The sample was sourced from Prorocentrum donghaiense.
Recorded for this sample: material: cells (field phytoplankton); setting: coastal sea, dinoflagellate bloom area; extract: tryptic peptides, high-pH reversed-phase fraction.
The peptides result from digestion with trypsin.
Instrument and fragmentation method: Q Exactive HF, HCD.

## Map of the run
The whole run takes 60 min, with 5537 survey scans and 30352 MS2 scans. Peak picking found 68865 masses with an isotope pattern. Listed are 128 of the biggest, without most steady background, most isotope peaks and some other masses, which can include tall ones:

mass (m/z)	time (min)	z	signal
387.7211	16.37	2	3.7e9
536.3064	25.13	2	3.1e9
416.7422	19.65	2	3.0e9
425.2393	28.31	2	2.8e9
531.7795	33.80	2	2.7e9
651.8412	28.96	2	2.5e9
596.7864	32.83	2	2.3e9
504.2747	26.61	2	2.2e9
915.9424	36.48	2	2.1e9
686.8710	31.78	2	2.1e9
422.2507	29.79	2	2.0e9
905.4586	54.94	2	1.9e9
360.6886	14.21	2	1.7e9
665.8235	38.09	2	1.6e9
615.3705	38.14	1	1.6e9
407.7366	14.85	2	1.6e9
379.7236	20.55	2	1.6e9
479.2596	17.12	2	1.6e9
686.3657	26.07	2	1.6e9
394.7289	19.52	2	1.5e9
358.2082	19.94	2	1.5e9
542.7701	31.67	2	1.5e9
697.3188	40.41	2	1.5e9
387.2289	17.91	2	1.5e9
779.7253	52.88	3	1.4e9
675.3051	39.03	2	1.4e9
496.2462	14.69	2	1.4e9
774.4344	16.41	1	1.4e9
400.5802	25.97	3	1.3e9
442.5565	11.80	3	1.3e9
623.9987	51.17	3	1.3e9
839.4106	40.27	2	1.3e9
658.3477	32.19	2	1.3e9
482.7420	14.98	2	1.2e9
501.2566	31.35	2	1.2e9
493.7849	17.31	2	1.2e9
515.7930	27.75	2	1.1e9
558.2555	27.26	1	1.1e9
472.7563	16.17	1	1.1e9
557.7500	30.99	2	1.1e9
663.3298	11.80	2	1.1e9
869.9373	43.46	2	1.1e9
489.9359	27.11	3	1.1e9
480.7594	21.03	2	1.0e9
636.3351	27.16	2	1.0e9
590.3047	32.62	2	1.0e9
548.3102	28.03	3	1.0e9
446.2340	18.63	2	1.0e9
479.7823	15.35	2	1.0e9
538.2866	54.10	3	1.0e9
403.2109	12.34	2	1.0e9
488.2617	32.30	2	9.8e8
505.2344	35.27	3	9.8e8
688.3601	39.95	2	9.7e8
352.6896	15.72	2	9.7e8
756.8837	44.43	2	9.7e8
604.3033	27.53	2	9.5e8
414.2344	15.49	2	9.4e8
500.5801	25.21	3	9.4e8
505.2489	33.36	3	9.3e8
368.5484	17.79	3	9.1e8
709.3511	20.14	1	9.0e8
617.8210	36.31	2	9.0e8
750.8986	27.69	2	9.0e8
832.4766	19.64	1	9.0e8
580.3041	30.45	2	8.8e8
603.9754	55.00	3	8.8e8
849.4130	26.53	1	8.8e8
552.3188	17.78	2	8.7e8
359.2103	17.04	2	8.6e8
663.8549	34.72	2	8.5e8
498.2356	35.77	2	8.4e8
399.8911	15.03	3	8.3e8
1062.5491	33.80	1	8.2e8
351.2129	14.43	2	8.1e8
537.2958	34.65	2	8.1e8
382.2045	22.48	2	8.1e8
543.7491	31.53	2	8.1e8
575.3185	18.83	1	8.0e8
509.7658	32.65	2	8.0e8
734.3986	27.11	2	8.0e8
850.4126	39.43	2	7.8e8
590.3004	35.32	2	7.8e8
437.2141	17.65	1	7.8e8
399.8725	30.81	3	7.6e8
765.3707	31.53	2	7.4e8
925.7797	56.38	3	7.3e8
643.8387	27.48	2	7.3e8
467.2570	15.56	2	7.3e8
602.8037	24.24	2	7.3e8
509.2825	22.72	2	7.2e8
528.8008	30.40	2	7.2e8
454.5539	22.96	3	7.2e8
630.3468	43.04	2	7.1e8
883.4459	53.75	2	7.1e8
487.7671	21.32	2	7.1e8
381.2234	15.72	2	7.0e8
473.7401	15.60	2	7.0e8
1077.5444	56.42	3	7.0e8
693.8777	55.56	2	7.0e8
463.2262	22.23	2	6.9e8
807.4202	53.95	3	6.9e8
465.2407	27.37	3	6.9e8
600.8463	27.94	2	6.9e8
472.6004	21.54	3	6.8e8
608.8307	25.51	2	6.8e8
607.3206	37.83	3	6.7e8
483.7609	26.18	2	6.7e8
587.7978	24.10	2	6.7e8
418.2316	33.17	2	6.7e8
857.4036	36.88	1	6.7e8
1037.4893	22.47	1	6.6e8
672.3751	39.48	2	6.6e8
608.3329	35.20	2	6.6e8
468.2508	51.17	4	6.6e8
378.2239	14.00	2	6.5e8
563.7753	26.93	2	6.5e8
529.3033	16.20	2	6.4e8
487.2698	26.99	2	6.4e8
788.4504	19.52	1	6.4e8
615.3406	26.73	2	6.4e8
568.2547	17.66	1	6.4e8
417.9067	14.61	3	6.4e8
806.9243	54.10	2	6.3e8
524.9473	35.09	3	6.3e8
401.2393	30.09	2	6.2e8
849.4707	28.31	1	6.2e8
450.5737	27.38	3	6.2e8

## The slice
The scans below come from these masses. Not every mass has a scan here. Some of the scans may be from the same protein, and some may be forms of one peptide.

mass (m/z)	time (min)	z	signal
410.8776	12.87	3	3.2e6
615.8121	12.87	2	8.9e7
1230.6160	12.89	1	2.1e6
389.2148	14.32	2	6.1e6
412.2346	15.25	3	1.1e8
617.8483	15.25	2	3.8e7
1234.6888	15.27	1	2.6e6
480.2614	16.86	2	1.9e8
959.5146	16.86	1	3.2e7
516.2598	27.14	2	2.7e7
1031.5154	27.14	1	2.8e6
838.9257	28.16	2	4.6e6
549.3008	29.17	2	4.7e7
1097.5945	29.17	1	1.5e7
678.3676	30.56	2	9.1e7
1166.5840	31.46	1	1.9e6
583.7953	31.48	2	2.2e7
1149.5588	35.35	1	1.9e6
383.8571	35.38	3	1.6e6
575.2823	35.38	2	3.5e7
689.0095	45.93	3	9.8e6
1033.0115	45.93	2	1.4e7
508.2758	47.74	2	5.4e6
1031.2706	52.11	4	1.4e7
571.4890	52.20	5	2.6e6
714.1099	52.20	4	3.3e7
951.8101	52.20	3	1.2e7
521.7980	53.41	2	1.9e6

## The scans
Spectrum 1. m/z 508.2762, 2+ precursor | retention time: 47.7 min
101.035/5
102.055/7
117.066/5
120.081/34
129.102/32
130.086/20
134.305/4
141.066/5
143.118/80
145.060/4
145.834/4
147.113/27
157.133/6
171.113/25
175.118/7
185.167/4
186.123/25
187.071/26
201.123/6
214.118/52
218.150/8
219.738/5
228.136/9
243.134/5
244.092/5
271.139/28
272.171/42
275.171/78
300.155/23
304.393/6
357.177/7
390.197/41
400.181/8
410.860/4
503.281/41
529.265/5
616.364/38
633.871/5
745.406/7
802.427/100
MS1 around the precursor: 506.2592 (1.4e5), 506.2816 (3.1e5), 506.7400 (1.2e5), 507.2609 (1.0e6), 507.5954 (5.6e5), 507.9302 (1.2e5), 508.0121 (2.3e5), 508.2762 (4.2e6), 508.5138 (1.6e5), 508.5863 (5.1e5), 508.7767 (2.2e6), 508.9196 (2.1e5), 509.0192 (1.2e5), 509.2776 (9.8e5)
Interpreted peaks:
m/z 147.11: y1 +K
m/z 218.15: y2 +A
m/z 275.17: y3 +G
m/z 390.20: y4 +D
m/z 503.28: y5 +L
m/z 616.36: y6 +I
m/z 745.41: y7 +E
m/z 802.43: y8 +G
m/z 101.04: b1 +[+43.0058]-G
m/z 214.12: b2 +I
m/z 271.14: b3 +G
m/z 400.18: b4 +E
m/z 129.10: y1-H2O
m/z 130.09: y1-NH3
m/z 201.12: y2-NH3
m/z 186.12: a2
m/z 143.12: internal-IG-CO
m/z 171.11: internal-IG
m/z 187.07: internal-GE
m/z 243.13: internal-EI
m/z 244.09: internal-DGA
m/z 300.16: internal-IGE
m/z 357.18: internal-LDGA
m/z 102.06: E immonium
Matches:
1) [+43.0058]-GIGEILDGAK (probable, 85%)

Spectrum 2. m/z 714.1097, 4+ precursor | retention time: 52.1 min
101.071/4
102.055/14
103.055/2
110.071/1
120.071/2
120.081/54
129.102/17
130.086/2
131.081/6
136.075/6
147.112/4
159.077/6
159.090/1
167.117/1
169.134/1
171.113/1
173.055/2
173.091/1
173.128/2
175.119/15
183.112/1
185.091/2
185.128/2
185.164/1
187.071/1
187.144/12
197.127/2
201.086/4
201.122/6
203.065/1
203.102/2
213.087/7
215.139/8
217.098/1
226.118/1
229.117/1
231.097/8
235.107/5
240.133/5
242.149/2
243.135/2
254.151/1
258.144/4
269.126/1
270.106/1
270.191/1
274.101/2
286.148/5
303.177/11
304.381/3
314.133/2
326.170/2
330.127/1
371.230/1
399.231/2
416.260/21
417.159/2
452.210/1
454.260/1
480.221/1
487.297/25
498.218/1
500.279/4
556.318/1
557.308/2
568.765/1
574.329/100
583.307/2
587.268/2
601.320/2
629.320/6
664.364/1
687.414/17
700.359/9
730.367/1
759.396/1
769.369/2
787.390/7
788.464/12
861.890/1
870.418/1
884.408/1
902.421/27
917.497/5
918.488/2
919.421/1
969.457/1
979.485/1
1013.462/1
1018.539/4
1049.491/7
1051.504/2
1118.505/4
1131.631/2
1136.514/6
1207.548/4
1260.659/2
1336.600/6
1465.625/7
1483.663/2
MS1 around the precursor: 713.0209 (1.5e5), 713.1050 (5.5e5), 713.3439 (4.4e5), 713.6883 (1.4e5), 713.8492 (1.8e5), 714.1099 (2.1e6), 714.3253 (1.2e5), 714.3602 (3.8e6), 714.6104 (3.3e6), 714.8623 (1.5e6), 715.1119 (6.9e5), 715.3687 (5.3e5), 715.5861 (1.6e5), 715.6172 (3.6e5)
Interpreted peaks:
m/z 175.12: y1 +R
m/z 303.18: y2 +Q
m/z 416.26: y3 +I
m/z 487.30: y4 +A
m/z 574.33: y5 +S
m/z 687.41: y6 +L
m/z 788.46: y7 +T
m/z 917.50: y8 +E
m/z 1018.54: y9 +T
m/z 1131.63: y10 +L
m/z 1260.66: y11 +E
m/z 270.19: b2 +IR
m/z 286.15: y2-NH3
m/z 399.23: y3-NH3
m/z 556.32: y5-H2O
m/z 557.31: y5-NH3
m/z 131.08: internal-AS-CO
m/z 159.08: internal-AS
m/z 173.09: internal-EA-CO
m/z 173.13: internal-LS-CO
m/z 183.11: internal-LS-H2O
m/z 185.13: internal-AI
m/z 187.07: internal-GE
m/z 187.14: internal-LT-CO
m/z 197.13: internal-LT-H2O
m/z 201.09: internal-EA
m/z 201.12: internal-LS
m/z 203.07: internal-SD
m/z 203.10: internal-TE-CO
m/z 213.09: internal-TE-H2O
m/z 215.14: internal-LT
m/z 231.10: internal-TE
m/z 240.13: internal-EK-H2O
m/z 242.15: internal-IQ
m/z 243.14: internal-EL
m/z 258.14: internal-EK
m/z 274.10: internal-ASD
m/z 330.13: internal-EEA
m/z 371.23: internal-KEL
m/z 417.16: internal-EEAS
m/z 101.07: Q immonium
m/z 102.06: E immonium
m/z 120.08: F immonium
Matches:
1) IRGEEASDFAQEEKELTETLSAIQR with an M+3 precursor (secure, 98%)

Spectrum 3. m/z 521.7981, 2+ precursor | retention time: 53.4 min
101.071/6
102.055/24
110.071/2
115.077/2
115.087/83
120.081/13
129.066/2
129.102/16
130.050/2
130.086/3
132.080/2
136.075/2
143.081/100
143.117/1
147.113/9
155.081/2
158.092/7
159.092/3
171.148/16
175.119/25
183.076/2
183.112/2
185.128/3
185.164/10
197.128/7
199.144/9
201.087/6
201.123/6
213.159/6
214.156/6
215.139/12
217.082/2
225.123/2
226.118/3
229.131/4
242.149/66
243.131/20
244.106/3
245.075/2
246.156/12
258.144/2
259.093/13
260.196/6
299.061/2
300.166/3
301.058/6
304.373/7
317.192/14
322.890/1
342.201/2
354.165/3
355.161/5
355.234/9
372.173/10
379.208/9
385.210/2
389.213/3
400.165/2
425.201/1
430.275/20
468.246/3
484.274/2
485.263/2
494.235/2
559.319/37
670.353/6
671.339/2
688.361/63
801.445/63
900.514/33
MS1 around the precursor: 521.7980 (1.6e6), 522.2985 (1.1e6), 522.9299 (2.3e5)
Interpreted peaks:
m/z 175.12: y1 +R
m/z 246.16: y2 +A
m/z 317.19: y3 +A
m/z 430.28: y4 +L
m/z 559.32: y5 +E
m/z 688.36: y6 +E
m/z 801.45: y7 +L
m/z 900.51: y8 +V
m/z 143.08: b1 +[+43.0058]-V
m/z 242.15: b2 +V
m/z 355.23: b3 +L
m/z 484.27: b4 +E
m/z 158.09: y1-NH3
m/z 229.13: y2-NH3
m/z 300.17: y3-NH3
m/z 670.35: y6-H2O
m/z 671.34: y6-NH3
m/z 115.09: a1
m/z 214.16: a2
m/z 185.13: internal-LA
m/z 185.16: internal-VL-CO
m/z 213.16: internal-VL
m/z 259.09: internal-EE
m/z 342.20: internal-VLE
m/z 354.17: internal-LEE-H2O
m/z 372.17: internal-LEE
m/z 385.21: internal-ELAA
m/z 485.26: internal-LEEL
m/z 102.06: E immonium
Matches:
1) [+43.0058]-VVLEELAAR (probable, 90%)

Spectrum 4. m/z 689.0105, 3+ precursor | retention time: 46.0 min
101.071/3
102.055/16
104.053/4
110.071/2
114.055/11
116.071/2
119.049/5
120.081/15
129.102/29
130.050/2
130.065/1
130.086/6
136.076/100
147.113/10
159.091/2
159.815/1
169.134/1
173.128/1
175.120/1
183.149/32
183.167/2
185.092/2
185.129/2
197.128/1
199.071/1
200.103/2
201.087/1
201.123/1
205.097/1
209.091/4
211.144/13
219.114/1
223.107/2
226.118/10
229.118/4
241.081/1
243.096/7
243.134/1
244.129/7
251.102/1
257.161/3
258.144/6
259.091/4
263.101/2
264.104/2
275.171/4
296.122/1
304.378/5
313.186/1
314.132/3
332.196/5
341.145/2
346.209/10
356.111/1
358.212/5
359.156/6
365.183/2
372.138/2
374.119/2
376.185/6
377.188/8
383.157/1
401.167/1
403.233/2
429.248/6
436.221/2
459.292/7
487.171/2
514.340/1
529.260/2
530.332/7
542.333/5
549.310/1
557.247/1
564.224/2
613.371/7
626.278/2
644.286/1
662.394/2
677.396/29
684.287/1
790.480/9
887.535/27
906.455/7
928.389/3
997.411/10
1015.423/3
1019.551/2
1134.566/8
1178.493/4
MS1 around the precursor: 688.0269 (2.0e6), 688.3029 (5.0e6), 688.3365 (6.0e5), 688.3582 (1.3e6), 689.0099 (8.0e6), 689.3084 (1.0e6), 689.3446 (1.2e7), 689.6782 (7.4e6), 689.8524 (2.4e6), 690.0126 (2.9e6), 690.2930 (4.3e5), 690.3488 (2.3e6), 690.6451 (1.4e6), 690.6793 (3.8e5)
Interpreted peaks:
m/z 147.11: y1 +K
m/z 275.17: y2 +Q
m/z 346.21: y3 +A
m/z 459.29: y4 +L
m/z 530.33: y5 +A
m/z 677.40: y6 +F
m/z 790.48: y7 +I
m/z 887.54: y8 +P
m/z 114.06: b1 +[+42.0106]-A
m/z 243.10: b2 +E
m/z 372.14: b3 +E
m/z 487.17: b4 +D
m/z 928.39: b8
m/z 1015.42: b9 +S
m/z 1178.49: b10 +Y
m/z 129.10: y1-H2O
m/z 130.09: y1-NH3
m/z 257.16: y2-H2O
m/z 258.14: y2-NH3
m/z 997.41: b9-H2O
m/z 183.15: internal-PI-CO
m/z 185.09: internal-PS
m/z 185.13: internal-AL
m/z 200.10: internal-AQ
m/z 211.14: internal-PI
m/z 219.11: internal-FA
m/z 223.11: internal-SY-CO
m/z 241.08: internal-EE-H2O
m/z 244.13: internal-DK
m/z 251.10: internal-SY
m/z 259.09: internal-EE
m/z 296.12: internal-PSE-H2O
m/z 313.19: internal-KPS
m/z 314.13: internal-PSE
m/z 332.20: internal-IFA
m/z 356.11: internal-EED-H2O
m/z 358.21: internal-PIF
m/z 374.12: internal-EED
m/z 401.17: internal-PSES
m/z 403.23: internal-FALA
m/z 429.25: internal-PIFA
m/z 542.33: internal-PIFAL
m/z 613.37: internal-PIFALA
m/z 101.07: Q immonium
m/z 102.06: E immonium
m/z 120.08: F immonium
m/z 136.08: Y immonium
Matches:
1) [+42.0106]-AEEDKPSESYPIFALAQK (secure, 99%)

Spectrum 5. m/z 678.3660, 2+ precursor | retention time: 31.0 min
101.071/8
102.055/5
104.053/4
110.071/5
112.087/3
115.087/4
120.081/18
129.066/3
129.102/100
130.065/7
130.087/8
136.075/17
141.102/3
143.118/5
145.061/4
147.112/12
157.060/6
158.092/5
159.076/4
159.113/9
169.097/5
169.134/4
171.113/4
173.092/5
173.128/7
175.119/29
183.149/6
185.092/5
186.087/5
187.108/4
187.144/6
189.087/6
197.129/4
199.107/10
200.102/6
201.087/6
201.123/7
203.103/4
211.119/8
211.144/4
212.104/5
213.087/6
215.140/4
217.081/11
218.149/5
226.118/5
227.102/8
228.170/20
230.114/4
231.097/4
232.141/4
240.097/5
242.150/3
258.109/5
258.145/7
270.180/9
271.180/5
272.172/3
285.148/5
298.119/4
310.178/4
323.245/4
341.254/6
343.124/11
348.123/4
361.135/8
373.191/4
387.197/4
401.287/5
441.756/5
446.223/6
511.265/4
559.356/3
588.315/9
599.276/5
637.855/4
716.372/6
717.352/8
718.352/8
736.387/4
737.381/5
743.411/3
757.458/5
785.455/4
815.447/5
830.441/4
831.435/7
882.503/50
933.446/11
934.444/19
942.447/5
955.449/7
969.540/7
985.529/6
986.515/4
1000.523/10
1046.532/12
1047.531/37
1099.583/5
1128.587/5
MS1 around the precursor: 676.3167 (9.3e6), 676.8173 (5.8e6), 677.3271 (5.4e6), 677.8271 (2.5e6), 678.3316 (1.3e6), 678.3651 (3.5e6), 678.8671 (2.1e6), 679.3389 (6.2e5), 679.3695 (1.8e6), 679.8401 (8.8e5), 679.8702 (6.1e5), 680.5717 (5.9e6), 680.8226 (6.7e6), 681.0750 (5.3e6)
Interpreted peaks:
m/z 175.12: y1 +R
m/z 401.29: y3 +LL
m/z 757.46: y6 +ELN
m/z 969.54: y8 +PD
m/z 231.10: b2 +TE
m/z 387.20: b3 +R
m/z 599.28: b5 +PD
m/z 955.45: b8 +ELN
m/z 158.09: y1-NH3
m/z 271.18: y2-NH3
m/z 213.09: b2-H2O
m/z 203.10: a2
m/z 102.06: E immonium
m/z 112.09: R-NH3 immonium
Matches:
1) TERPDELNLLR (uncertain, 40%)

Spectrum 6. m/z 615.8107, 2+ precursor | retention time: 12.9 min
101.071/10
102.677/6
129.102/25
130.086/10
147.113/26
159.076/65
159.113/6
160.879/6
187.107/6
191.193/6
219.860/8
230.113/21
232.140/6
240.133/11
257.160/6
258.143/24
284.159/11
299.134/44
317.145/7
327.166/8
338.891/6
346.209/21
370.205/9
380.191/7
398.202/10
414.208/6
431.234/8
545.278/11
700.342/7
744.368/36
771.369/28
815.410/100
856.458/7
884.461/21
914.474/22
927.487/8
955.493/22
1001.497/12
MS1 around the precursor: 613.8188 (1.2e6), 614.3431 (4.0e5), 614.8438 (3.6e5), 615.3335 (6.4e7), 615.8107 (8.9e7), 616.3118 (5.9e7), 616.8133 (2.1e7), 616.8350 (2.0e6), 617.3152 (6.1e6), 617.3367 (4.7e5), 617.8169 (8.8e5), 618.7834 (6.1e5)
Interpreted peaks:
m/z 232.14: y2 +GR
m/z 431.23: y4 +AQ
m/z 545.28: y5 +N
m/z 744.37: y7 +QA
m/z 815.41: y8 +A
m/z 914.47: y9 +V
m/z 159.08: b2 +TG
m/z 230.11: b3 +A
m/z 317.15: b4 +S
m/z 414.21: y4-NH3
m/z 299.13: b4-H2O
m/z 398.20: b5-H2O
m/z 159.11: internal-SV-CO
m/z 187.11: internal-SV
m/z 240.13: internal-ASV-H2O
m/z 258.14: internal-ASV
m/z 370.21: internal-VAQA
m/z 101.07: Q immonium
Matches:
1) TGASVAQANAQGR (secure, 99%)

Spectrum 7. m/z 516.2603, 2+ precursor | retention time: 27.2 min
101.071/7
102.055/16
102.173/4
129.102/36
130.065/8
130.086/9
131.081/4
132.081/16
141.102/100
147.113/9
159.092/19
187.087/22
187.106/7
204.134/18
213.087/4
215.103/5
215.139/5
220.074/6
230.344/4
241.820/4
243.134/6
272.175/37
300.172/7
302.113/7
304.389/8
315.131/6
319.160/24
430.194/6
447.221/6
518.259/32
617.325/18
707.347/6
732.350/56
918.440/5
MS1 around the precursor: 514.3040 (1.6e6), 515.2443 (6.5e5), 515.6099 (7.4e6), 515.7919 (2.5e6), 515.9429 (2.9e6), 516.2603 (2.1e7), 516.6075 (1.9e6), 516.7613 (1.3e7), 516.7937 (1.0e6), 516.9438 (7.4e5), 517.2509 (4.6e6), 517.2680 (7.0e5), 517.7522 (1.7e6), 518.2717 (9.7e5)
Interpreted peaks:
m/z 147.11: y1 +K
m/z 204.13: y2 +G
m/z 319.16: y3 +D
m/z 447.22: y4 +Q
m/z 518.26: y5 +A
m/z 617.33: y6 +V
m/z 732.35: y7 +D
m/z 918.44: y8 +W
m/z 300.17: b2 +LW
m/z 129.10: y1-H2O
m/z 130.09: y1-NH3
m/z 187.11: y2-NH3
m/z 430.19: y4-NH3
m/z 272.18: a2
m/z 215.10: internal-DV
m/z 302.11: internal-WD
m/z 315.13: internal-AQD
m/z 101.07: Q immonium
m/z 159.09: W immonium
Matches:
1) LWDVAQDGK (secure, 99%)

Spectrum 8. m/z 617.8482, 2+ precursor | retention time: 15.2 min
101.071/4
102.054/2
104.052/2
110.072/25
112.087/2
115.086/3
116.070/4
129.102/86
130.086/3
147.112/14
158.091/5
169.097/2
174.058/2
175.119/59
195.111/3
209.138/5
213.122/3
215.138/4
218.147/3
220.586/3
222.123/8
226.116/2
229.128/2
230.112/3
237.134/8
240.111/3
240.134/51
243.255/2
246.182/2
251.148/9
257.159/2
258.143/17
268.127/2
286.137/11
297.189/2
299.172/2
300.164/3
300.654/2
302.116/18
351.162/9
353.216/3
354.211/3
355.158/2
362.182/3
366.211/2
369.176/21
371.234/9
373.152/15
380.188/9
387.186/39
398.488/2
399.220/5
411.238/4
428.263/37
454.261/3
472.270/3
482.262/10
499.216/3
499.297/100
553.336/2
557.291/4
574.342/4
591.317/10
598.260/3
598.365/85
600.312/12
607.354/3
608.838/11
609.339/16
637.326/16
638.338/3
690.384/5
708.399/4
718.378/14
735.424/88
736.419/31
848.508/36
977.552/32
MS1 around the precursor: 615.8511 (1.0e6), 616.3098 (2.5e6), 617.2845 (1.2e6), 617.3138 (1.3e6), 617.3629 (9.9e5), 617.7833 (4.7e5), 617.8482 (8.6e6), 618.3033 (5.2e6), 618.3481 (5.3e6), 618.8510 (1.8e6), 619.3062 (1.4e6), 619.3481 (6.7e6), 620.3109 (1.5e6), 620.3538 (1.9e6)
Interpreted peaks:
m/z 175.12: y1 +R
m/z 371.23: y3 +PV
m/z 428.26: y4 +G
m/z 499.30: y5 +A
m/z 598.37: y6 +V
m/z 735.42: y7 +H
m/z 848.51: y8 +L
m/z 977.55: y9 +E
m/z 258.14: b2 +EK
m/z 387.19: b3 +E
m/z 637.33: b5 +LH
m/z 158.09: y1-NH3
m/z 257.16: y2-NH3
m/z 354.21: y3-NH3
m/z 411.24: y4-NH3
m/z 240.13: b2-H2O
m/z 369.18: b3-H2O
m/z 482.26: b4-H2O
m/z 718.38: b6-H2O
m/z 102.05: a1
m/z 608.84: precursor-H2O++
m/z 609.34: precursor-NH3++
m/z 209.14: internal-HV-CO
m/z 226.12: internal-AGP
m/z 237.13: internal-HV
m/z 251.15: internal-LH
m/z 110.07: H immonium
m/z 112.09: R-NH3 immonium
Matches:
1) EKELHVAGPVR (secure, 99%)

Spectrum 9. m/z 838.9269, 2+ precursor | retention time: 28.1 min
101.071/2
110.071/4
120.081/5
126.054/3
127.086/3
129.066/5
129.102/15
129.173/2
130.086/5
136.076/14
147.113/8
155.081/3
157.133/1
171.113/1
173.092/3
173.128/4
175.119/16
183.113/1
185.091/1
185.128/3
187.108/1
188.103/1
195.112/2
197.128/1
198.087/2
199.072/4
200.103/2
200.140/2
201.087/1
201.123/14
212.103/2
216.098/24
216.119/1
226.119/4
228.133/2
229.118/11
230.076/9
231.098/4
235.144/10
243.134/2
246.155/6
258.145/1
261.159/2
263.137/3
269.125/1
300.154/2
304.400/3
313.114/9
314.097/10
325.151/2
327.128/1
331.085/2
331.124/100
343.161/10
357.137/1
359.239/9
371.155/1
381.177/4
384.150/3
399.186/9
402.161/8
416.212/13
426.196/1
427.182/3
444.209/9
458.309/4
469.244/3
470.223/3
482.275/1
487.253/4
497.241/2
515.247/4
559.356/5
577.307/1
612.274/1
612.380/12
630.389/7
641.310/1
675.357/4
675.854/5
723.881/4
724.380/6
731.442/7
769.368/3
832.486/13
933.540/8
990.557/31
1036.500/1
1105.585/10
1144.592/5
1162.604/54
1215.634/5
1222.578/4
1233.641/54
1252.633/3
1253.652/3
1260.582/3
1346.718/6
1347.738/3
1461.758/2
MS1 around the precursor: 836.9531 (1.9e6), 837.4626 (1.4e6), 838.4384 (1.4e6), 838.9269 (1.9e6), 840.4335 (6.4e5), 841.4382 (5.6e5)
Interpreted peaks: none
Matches: no peptide assigned

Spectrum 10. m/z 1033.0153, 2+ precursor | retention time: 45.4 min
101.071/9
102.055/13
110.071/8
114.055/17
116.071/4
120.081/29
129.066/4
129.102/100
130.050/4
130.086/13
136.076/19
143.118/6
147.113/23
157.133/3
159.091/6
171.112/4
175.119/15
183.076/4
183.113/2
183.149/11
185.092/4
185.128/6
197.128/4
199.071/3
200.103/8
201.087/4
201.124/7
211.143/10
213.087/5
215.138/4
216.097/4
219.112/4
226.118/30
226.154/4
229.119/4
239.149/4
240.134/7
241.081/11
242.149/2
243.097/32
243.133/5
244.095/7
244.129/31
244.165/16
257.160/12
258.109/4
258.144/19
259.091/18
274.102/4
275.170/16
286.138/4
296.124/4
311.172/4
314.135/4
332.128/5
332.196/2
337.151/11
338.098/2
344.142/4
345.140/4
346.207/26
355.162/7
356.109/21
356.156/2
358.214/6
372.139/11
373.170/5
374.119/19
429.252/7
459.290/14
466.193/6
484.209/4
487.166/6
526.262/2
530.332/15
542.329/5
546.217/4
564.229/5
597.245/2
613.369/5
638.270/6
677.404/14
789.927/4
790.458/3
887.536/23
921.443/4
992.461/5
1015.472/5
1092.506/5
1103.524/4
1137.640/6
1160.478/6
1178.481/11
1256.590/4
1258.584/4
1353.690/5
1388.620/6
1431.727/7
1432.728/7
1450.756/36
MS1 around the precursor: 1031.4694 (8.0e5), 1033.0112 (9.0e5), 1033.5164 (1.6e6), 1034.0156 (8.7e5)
The same neutral mass as scan 4, at another charge. The peaks in common include that scan's b4, b10, y1, y2, y3, y4, y5 and y8.
Interpreted peaks:
m/z 147.11: y1 +K
m/z 275.17: y2 +Q
m/z 346.21: y3 +A
m/z 459.29: y4 +L
m/z 530.33: y5 +A
m/z 887.54: y8 +PIF
m/z 1353.69: y12
m/z 1450.76: y13 +P
m/z 789.93: y14++ +K
m/z 114.06: b1 +[+42.0106]-A
m/z 243.10: b2 +E
m/z 372.14: b3 +E
m/z 487.17: b4 +D
m/z 1178.48: b10
m/z 638.27: b11++ +P
m/z 1388.62: b12 +I
m/z 129.10: y1-H2O
m/z 130.09: y1-NH3
m/z 257.16: y2-H2O
m/z 258.14: y2-NH3
m/z 597.25: b5-H2O
m/z 1160.48: b10-H2O
m/z 344.14: a3
m/z 296.12: internal-PSE-H2O
m/z 314.14: internal-PSE
m/z 332.20: internal-IFA
m/z 355.16: internal-EDK-H2O
m/z 356.11: internal-EED-H2O
m/z 358.21: internal-PIF
m/z 373.17: internal-EDK
m/z 374.12: internal-EED
m/z 542.33: internal-PIFAL
m/z 564.23: internal-PSESY
m/z 613.37: internal-PIFALA
m/z 101.07: Q immonium
m/z 102.06: E immonium
m/z 120.08: F immonium
m/z 136.08: Y immonium
Matches:
1) [+42.0106]-AEEDKPSESYPIFALAQK (probable, 90%)

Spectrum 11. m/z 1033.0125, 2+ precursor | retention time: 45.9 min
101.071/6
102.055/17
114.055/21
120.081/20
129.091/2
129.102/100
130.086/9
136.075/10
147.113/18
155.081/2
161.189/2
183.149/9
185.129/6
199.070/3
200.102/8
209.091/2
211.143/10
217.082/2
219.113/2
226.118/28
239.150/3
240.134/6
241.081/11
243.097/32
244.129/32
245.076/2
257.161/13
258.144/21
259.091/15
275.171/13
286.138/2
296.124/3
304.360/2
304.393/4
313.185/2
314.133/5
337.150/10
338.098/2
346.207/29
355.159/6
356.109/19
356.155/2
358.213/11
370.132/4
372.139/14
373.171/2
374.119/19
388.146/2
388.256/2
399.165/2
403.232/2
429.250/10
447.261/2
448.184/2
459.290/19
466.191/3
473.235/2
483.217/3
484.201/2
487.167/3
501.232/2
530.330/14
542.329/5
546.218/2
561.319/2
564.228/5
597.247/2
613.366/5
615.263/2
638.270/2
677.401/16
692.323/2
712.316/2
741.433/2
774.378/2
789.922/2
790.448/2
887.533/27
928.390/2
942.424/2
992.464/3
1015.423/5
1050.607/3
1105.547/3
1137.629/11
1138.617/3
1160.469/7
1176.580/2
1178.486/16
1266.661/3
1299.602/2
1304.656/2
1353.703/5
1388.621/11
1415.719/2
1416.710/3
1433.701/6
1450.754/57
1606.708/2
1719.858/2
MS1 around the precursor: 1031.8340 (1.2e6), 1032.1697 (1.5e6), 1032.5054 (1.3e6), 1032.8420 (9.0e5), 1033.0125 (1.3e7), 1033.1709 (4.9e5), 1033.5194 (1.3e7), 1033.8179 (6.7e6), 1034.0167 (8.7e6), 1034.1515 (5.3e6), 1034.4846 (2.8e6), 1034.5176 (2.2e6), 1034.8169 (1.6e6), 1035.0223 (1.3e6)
Same neutral mass as scan 4, in a different charge state and at about the same time. The peaks in common include that scan's b10, y1, y2, y3, y4, y5, y6 and y8.
Interpreted peaks:
m/z 147.11: y1 +K
m/z 275.17: y2 +Q
m/z 346.21: y3 +A
m/z 459.29: y4 +L
m/z 530.33: y5 +A
m/z 677.40: y6 +F
m/z 887.53: y8 +PI
m/z 1050.61: y9 +Y
m/z 1137.63: y10 +S
m/z 1266.66: y11 +E
m/z 1353.70: y12 +S
m/z 1450.75: y13 +P
m/z 789.92: y14++ +K
m/z 114.06: b1 +[+42.0106]-A
m/z 243.10: b2 +E
m/z 372.14: b3 +E
m/z 487.17: b4 +D
m/z 615.26: b5 +K
m/z 712.32: b6 +P
m/z 928.39: b8 +SE
m/z 1015.42: b9 +S
m/z 1178.49: b10 +Y
m/z 638.27: b11++ +P
m/z 1388.62: b12 +I
m/z 1606.71: b14 +FA
m/z 129.10: y1-H2O
m/z 130.09: y1-NH3
m/z 257.16: y2-H2O
m/z 258.14: y2-NH3
m/z 597.25: b5-H2O
m/z 1160.47: b10-H2O
m/z 183.15: internal-PI-CO
m/z 185.13: internal-AL
m/z 199.07: internal-SE-H2O
m/z 200.10: internal-AQ
m/z 211.14: internal-PI
m/z 217.08: internal-SE
m/z 219.11: internal-FA
m/z 241.08: internal-EE-H2O
m/z 244.13: internal-DK
m/z 245.08: internal-ED
m/z 259.09: internal-EE
m/z 296.12: internal-PSE-H2O
m/z 313.19: internal-KPS
m/z 314.13: internal-PSE
m/z 355.16: internal-EDK-H2O
m/z 356.11: internal-EED-H2O
m/z 358.21: internal-PIF
m/z 373.17: internal-EDK
m/z 374.12: internal-EED
m/z 403.23: internal-FALA
m/z 429.25: internal-PIFA
m/z 542.33: internal-PIFAL
m/z 564.23: internal-PSESY
m/z 613.37: internal-PIFALA
m/z 101.07: Q immonium
m/z 102.06: E immonium
m/z 120.08: F immonium
m/z 136.08: Y immonium
Matches:
1) [+42.0106]-AEEDKPSESYPIFALAQK (secure, 99%)

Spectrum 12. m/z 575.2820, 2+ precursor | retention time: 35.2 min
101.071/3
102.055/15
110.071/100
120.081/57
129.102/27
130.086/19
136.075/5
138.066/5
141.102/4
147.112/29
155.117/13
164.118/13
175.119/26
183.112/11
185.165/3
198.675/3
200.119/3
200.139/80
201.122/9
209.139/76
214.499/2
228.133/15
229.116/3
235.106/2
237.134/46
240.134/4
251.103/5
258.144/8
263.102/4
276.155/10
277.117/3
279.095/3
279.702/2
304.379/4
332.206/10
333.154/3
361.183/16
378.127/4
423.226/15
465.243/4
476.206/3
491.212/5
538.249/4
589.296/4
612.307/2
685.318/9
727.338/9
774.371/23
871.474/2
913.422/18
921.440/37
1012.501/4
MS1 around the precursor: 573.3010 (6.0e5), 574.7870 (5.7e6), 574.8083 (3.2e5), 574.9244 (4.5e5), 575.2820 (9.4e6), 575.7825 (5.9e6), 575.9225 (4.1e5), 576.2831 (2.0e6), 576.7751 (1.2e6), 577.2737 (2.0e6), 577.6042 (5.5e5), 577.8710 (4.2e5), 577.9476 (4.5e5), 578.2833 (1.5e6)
Interpreted peaks:
m/z 147.11: y1 +K
m/z 276.16: y2 +E
m/z 423.23: y3 +F
m/z 538.25: y4 +D
m/z 685.32: y5 +F
m/z 913.42: y7 +LD
m/z 1012.50: y8 +V
m/z 237.13: b2 +HV
m/z 465.24: b4 +LD
m/z 612.31: b5 +F
m/z 727.34: b6 +D
m/z 129.10: y1-H2O
m/z 130.09: y1-NH3
m/z 258.14: y2-H2O
m/z 332.21: b3-H2O
m/z 209.14: a2
m/z 201.12: internal-LD-CO
m/z 229.12: internal-LD
m/z 235.11: internal-DF-CO
m/z 263.10: internal-DF
m/z 277.12: internal-FE
m/z 378.13: internal-DFD
m/z 491.21: internal-LDFD
m/z 102.06: E immonium
m/z 110.07: H immonium
m/z 120.08: F immonium
Matches:
1) HVLDFDFEK (secure, 99%)

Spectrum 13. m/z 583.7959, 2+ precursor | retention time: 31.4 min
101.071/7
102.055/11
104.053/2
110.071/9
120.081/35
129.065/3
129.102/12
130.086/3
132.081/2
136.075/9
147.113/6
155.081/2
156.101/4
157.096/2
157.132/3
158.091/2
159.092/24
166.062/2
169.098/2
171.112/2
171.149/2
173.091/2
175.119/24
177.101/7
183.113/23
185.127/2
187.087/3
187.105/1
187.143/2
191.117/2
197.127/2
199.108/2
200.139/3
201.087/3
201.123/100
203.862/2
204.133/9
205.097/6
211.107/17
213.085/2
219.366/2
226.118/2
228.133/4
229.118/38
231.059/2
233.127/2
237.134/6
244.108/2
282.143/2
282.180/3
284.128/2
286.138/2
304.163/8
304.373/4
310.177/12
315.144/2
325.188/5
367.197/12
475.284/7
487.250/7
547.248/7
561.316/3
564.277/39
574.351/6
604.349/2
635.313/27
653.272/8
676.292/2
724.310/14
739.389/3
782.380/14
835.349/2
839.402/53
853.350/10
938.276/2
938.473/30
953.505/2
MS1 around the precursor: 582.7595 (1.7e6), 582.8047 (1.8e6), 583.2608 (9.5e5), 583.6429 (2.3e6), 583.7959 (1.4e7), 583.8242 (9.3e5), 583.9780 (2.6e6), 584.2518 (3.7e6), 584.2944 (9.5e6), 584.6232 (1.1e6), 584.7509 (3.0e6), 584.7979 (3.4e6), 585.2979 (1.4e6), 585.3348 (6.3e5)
Interpreted peaks:
m/z 175.12: y1 +R
m/z 304.16: y2 +E
m/z 564.28: y4 +PY
m/z 635.31: y5 +A
m/z 782.38: y6 +F
m/z 839.40: y7 +G
m/z 938.47: y8 +V
m/z 229.12: b2 +EV
m/z 158.09: y1-NH3
m/z 547.25: y4-NH3
m/z 211.11: b2-H2O
m/z 310.18: b3-H2O
m/z 367.20: b4-H2O
m/z 102.06: a1
m/z 201.12: a2
m/z 129.10: internal-VG-CO
m/z 157.10: internal-VG
m/z 169.10: internal-AP
m/z 177.10: internal-GF-CO
m/z 205.10: internal-GF
m/z 120.08: F immonium
m/z 136.08: Y immonium
Matches:
1) EVVGFAPYER (secure, 99%)

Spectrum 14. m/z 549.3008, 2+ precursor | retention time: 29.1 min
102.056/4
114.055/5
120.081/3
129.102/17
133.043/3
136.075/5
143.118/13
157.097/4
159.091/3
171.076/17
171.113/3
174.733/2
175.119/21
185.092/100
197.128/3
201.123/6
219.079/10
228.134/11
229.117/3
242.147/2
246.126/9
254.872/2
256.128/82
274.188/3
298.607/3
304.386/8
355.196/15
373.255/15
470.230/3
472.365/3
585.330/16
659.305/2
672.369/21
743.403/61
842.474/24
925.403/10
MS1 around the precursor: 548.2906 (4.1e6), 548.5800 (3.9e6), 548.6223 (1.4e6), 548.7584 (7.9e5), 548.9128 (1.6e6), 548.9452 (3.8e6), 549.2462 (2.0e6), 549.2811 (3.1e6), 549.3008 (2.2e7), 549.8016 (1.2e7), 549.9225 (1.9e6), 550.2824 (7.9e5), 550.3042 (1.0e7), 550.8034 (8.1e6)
Interpreted peaks:
m/z 175.12: y1 +R
m/z 274.19: y2 +V
m/z 373.26: y3 +V
m/z 585.33: y5 +PD
m/z 672.37: y6 +S
m/z 743.40: y7 +A
m/z 842.47: y8 +V
m/z 114.06: b1 +[+42.0106]-A
m/z 185.09: b2 +A
m/z 256.13: b3 +A
m/z 355.20: b4 +V
m/z 157.10: a2
m/z 228.13: a3
m/z 143.12: internal-AV-CO
m/z 171.11: internal-AV
m/z 242.15: internal-AAV
Matches:
1) [+42.0106]-AAAVASPDVVR (secure, 99%)

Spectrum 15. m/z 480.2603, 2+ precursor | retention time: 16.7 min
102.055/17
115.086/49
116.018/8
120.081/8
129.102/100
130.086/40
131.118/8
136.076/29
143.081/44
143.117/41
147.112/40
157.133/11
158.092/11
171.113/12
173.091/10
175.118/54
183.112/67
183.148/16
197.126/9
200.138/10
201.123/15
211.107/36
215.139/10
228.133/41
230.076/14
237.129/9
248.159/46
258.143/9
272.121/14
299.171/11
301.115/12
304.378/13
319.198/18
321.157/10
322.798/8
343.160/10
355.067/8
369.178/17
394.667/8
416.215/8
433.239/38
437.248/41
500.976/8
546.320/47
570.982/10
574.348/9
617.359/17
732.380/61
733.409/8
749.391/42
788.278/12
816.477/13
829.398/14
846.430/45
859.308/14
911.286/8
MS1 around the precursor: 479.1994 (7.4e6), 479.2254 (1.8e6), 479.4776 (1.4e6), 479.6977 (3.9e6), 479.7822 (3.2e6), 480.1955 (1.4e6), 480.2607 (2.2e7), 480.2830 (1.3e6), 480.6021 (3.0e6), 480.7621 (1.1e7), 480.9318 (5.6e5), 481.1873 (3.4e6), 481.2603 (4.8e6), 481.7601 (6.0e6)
Interpreted peaks:
m/z 147.11: y1 +K
m/z 248.16: y2 +T
m/z 319.20: y3 +A
m/z 433.24: y4 +N
m/z 546.32: y5 +L
m/z 617.36: y6 +A
m/z 732.38: y7 +D
m/z 846.43: y8 +N
m/z 228.13: b2 +LN
m/z 343.16: b3 +D
m/z 129.10: y1-H2O
m/z 130.09: y1-NH3
m/z 416.22: y4-NH3
m/z 829.40: y8-NH3
m/z 211.11: b2-NH3
m/z 200.14: a2
m/z 299.17: internal-ALN
m/z 301.12: internal-NDA
Matches:
1) LNDALNATK (secure, 99%)

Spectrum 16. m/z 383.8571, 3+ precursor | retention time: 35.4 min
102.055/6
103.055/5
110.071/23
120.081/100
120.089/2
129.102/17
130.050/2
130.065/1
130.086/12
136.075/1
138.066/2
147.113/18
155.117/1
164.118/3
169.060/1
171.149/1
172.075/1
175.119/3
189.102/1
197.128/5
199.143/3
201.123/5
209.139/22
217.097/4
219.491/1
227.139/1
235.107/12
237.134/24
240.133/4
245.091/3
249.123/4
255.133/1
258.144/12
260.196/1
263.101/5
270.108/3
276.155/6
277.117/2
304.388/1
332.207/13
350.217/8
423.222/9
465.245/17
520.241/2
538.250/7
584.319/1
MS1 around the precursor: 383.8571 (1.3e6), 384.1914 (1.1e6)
The same neutral mass as scan 12, at another charge and at about the same time. Recurring here: that scan's b2, b4, y1, y2, y3 and y4.
Interpreted peaks:
m/z 147.11: y1 +K
m/z 276.16: y2 +E
m/z 423.22: y3 +F
m/z 538.25: y4 +D
m/z 237.13: b2 +HV
m/z 350.22: b3 +L
m/z 465.25: b4 +D
m/z 129.10: y1-H2O
m/z 130.09: y1-NH3
m/z 258.14: y2-H2O
m/z 520.24: y4-H2O
m/z 332.21: b3-H2O
m/z 209.14: a2
m/z 235.11: internal-DF-CO
m/z 249.12: internal-FE-CO
m/z 263.10: internal-DF
m/z 277.12: internal-FE
m/z 102.06: E immonium
m/z 110.07: H immonium
m/z 120.08: F immonium
Matches:
1) HVLDFDFEK (secure, 99%)

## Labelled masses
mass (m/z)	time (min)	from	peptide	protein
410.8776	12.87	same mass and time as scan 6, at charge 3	TGASVAQANAQGR	Ankyrin repeat domain-containing protein (A0ABN9XTP6)
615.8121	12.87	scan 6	TGASVAQANAQGR	Ankyrin repeat domain-containing protein (A0ABN9XTP6)
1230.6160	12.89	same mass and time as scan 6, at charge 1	TGASVAQANAQGR	Ankyrin repeat domain-containing protein (A0ABN9XTP6)
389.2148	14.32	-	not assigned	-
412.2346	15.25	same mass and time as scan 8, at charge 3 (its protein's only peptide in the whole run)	EKELHVAGPVR	Small ribosomal subunit protein uS10 domain-containing protein (A0ABN9US01) (rests on one peptide)
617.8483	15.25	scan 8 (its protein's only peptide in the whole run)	EKELHVAGPVR	Small ribosomal subunit protein uS10 domain-containing protein (A0ABN9US01) (rests on one peptide)
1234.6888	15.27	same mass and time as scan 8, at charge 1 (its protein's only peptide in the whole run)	EKELHVAGPVR	Small ribosomal subunit protein uS10 domain-containing protein (A0ABN9US01) (rests on one peptide)
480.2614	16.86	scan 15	LNDALNATK	[F-actin]-monooxygenase MICAL1-3-like Rossman domain-containing protein (A0ABN9T4J6)
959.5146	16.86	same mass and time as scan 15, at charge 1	LNDALNATK	[F-actin]-monooxygenase MICAL1-3-like Rossman domain-containing protein (A0ABN9T4J6)
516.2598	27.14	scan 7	LWDVAQDGK	a variant or close relative of Uncharacterized protein (A0ABN9WGU6)
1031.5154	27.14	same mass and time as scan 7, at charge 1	LWDVAQDGK	a variant or close relative of Uncharacterized protein (A0ABN9WGU6)
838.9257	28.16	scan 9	not assigned	-
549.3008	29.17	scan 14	[+42.0106]-AAAVASPDVVR	a variant or close relative of Ankyrin repeat domain-containing protein (A0ABN9XTP6)
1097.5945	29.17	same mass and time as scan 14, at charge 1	[+42.0106]-AAAVASPDVVR	a variant or close relative of Ankyrin repeat domain-containing protein (A0ABN9XTP6)
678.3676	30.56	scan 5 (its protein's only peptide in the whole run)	TERPDELNLLR (only a guess)	Hexosyltransferase (A0ABN9RPJ4), if the peptide is right (rests on one peptide)
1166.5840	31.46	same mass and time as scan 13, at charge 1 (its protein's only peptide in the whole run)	EVVGFAPYER	60S ribosomal protein L36 (A0A7S2TA79) (rests on one peptide)
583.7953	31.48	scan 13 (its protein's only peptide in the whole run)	EVVGFAPYER	60S ribosomal protein L36 (A0A7S2TA79) (rests on one peptide)
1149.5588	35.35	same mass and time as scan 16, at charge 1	HVLDFDFEK	Uncharacterized protein (A0ABN9WGU6)
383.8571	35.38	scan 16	HVLDFDFEK	Uncharacterized protein (A0ABN9WGU6)
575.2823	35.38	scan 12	HVLDFDFEK	Uncharacterized protein (A0ABN9WGU6)
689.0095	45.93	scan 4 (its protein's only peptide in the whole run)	[+42.0106]-AEEDKPSESYPIFALAQK	PCI domain-containing protein (A0ABN9TNP5) (rests on one peptide)
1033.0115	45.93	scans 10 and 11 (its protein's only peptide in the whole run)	[+42.0106]-AEEDKPSESYPIFALAQK	PCI domain-containing protein (A0ABN9TNP5) (rests on one peptide)
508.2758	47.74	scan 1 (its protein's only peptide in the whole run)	[+43.0058]-GIGEILDGAK	Ribosomal protein (A0ABN9W6N7) (rests on one peptide)
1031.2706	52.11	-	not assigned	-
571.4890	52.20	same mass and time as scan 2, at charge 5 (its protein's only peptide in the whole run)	IRGEEASDFAQEEKELTETLSAIQR with an M+3 precursor	Uncharacterized protein (A0ABN9S406) (rests on one peptide)
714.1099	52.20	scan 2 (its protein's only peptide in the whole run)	IRGEEASDFAQEEKELTETLSAIQR with an M+3 precursor	Uncharacterized protein (A0ABN9S406) (rests on one peptide)
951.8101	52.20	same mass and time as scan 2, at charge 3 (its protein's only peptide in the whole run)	IRGEEASDFAQEEKELTETLSAIQR with an M+3 precursor	Uncharacterized protein (A0ABN9S406) (rests on one peptide)
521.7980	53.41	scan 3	[+43.0058]-VVLEELAAR	[F-actin]-monooxygenase MICAL1-3-like Rossman domain-containing protein (A0ABN9T4J6)

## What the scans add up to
- Scans 3 and 15: 2 peptides of [F-actin]-monooxygenase MICAL1-3-like Rossman domain-containing protein (PCOR1329_LOCUS35501, A0ABN9T4J6, Prorocentrum cordatum). These scans cover residues 659-667 and 929-937 of its 1337 residues.
- Scans 6 and 14: 2 peptides of Ankyrin repeat domain-containing protein (PCOR1329_LOCUS79571, A0ABN9XTP6, Prorocentrum cordatum) or of its close relatives.
- Scans 7, 12 and 16: 2 peptides of Uncharacterized protein (PCOR1329_LOCUS66404, A0ABN9WGU6, Prorocentrum cordatum) or of its close relatives.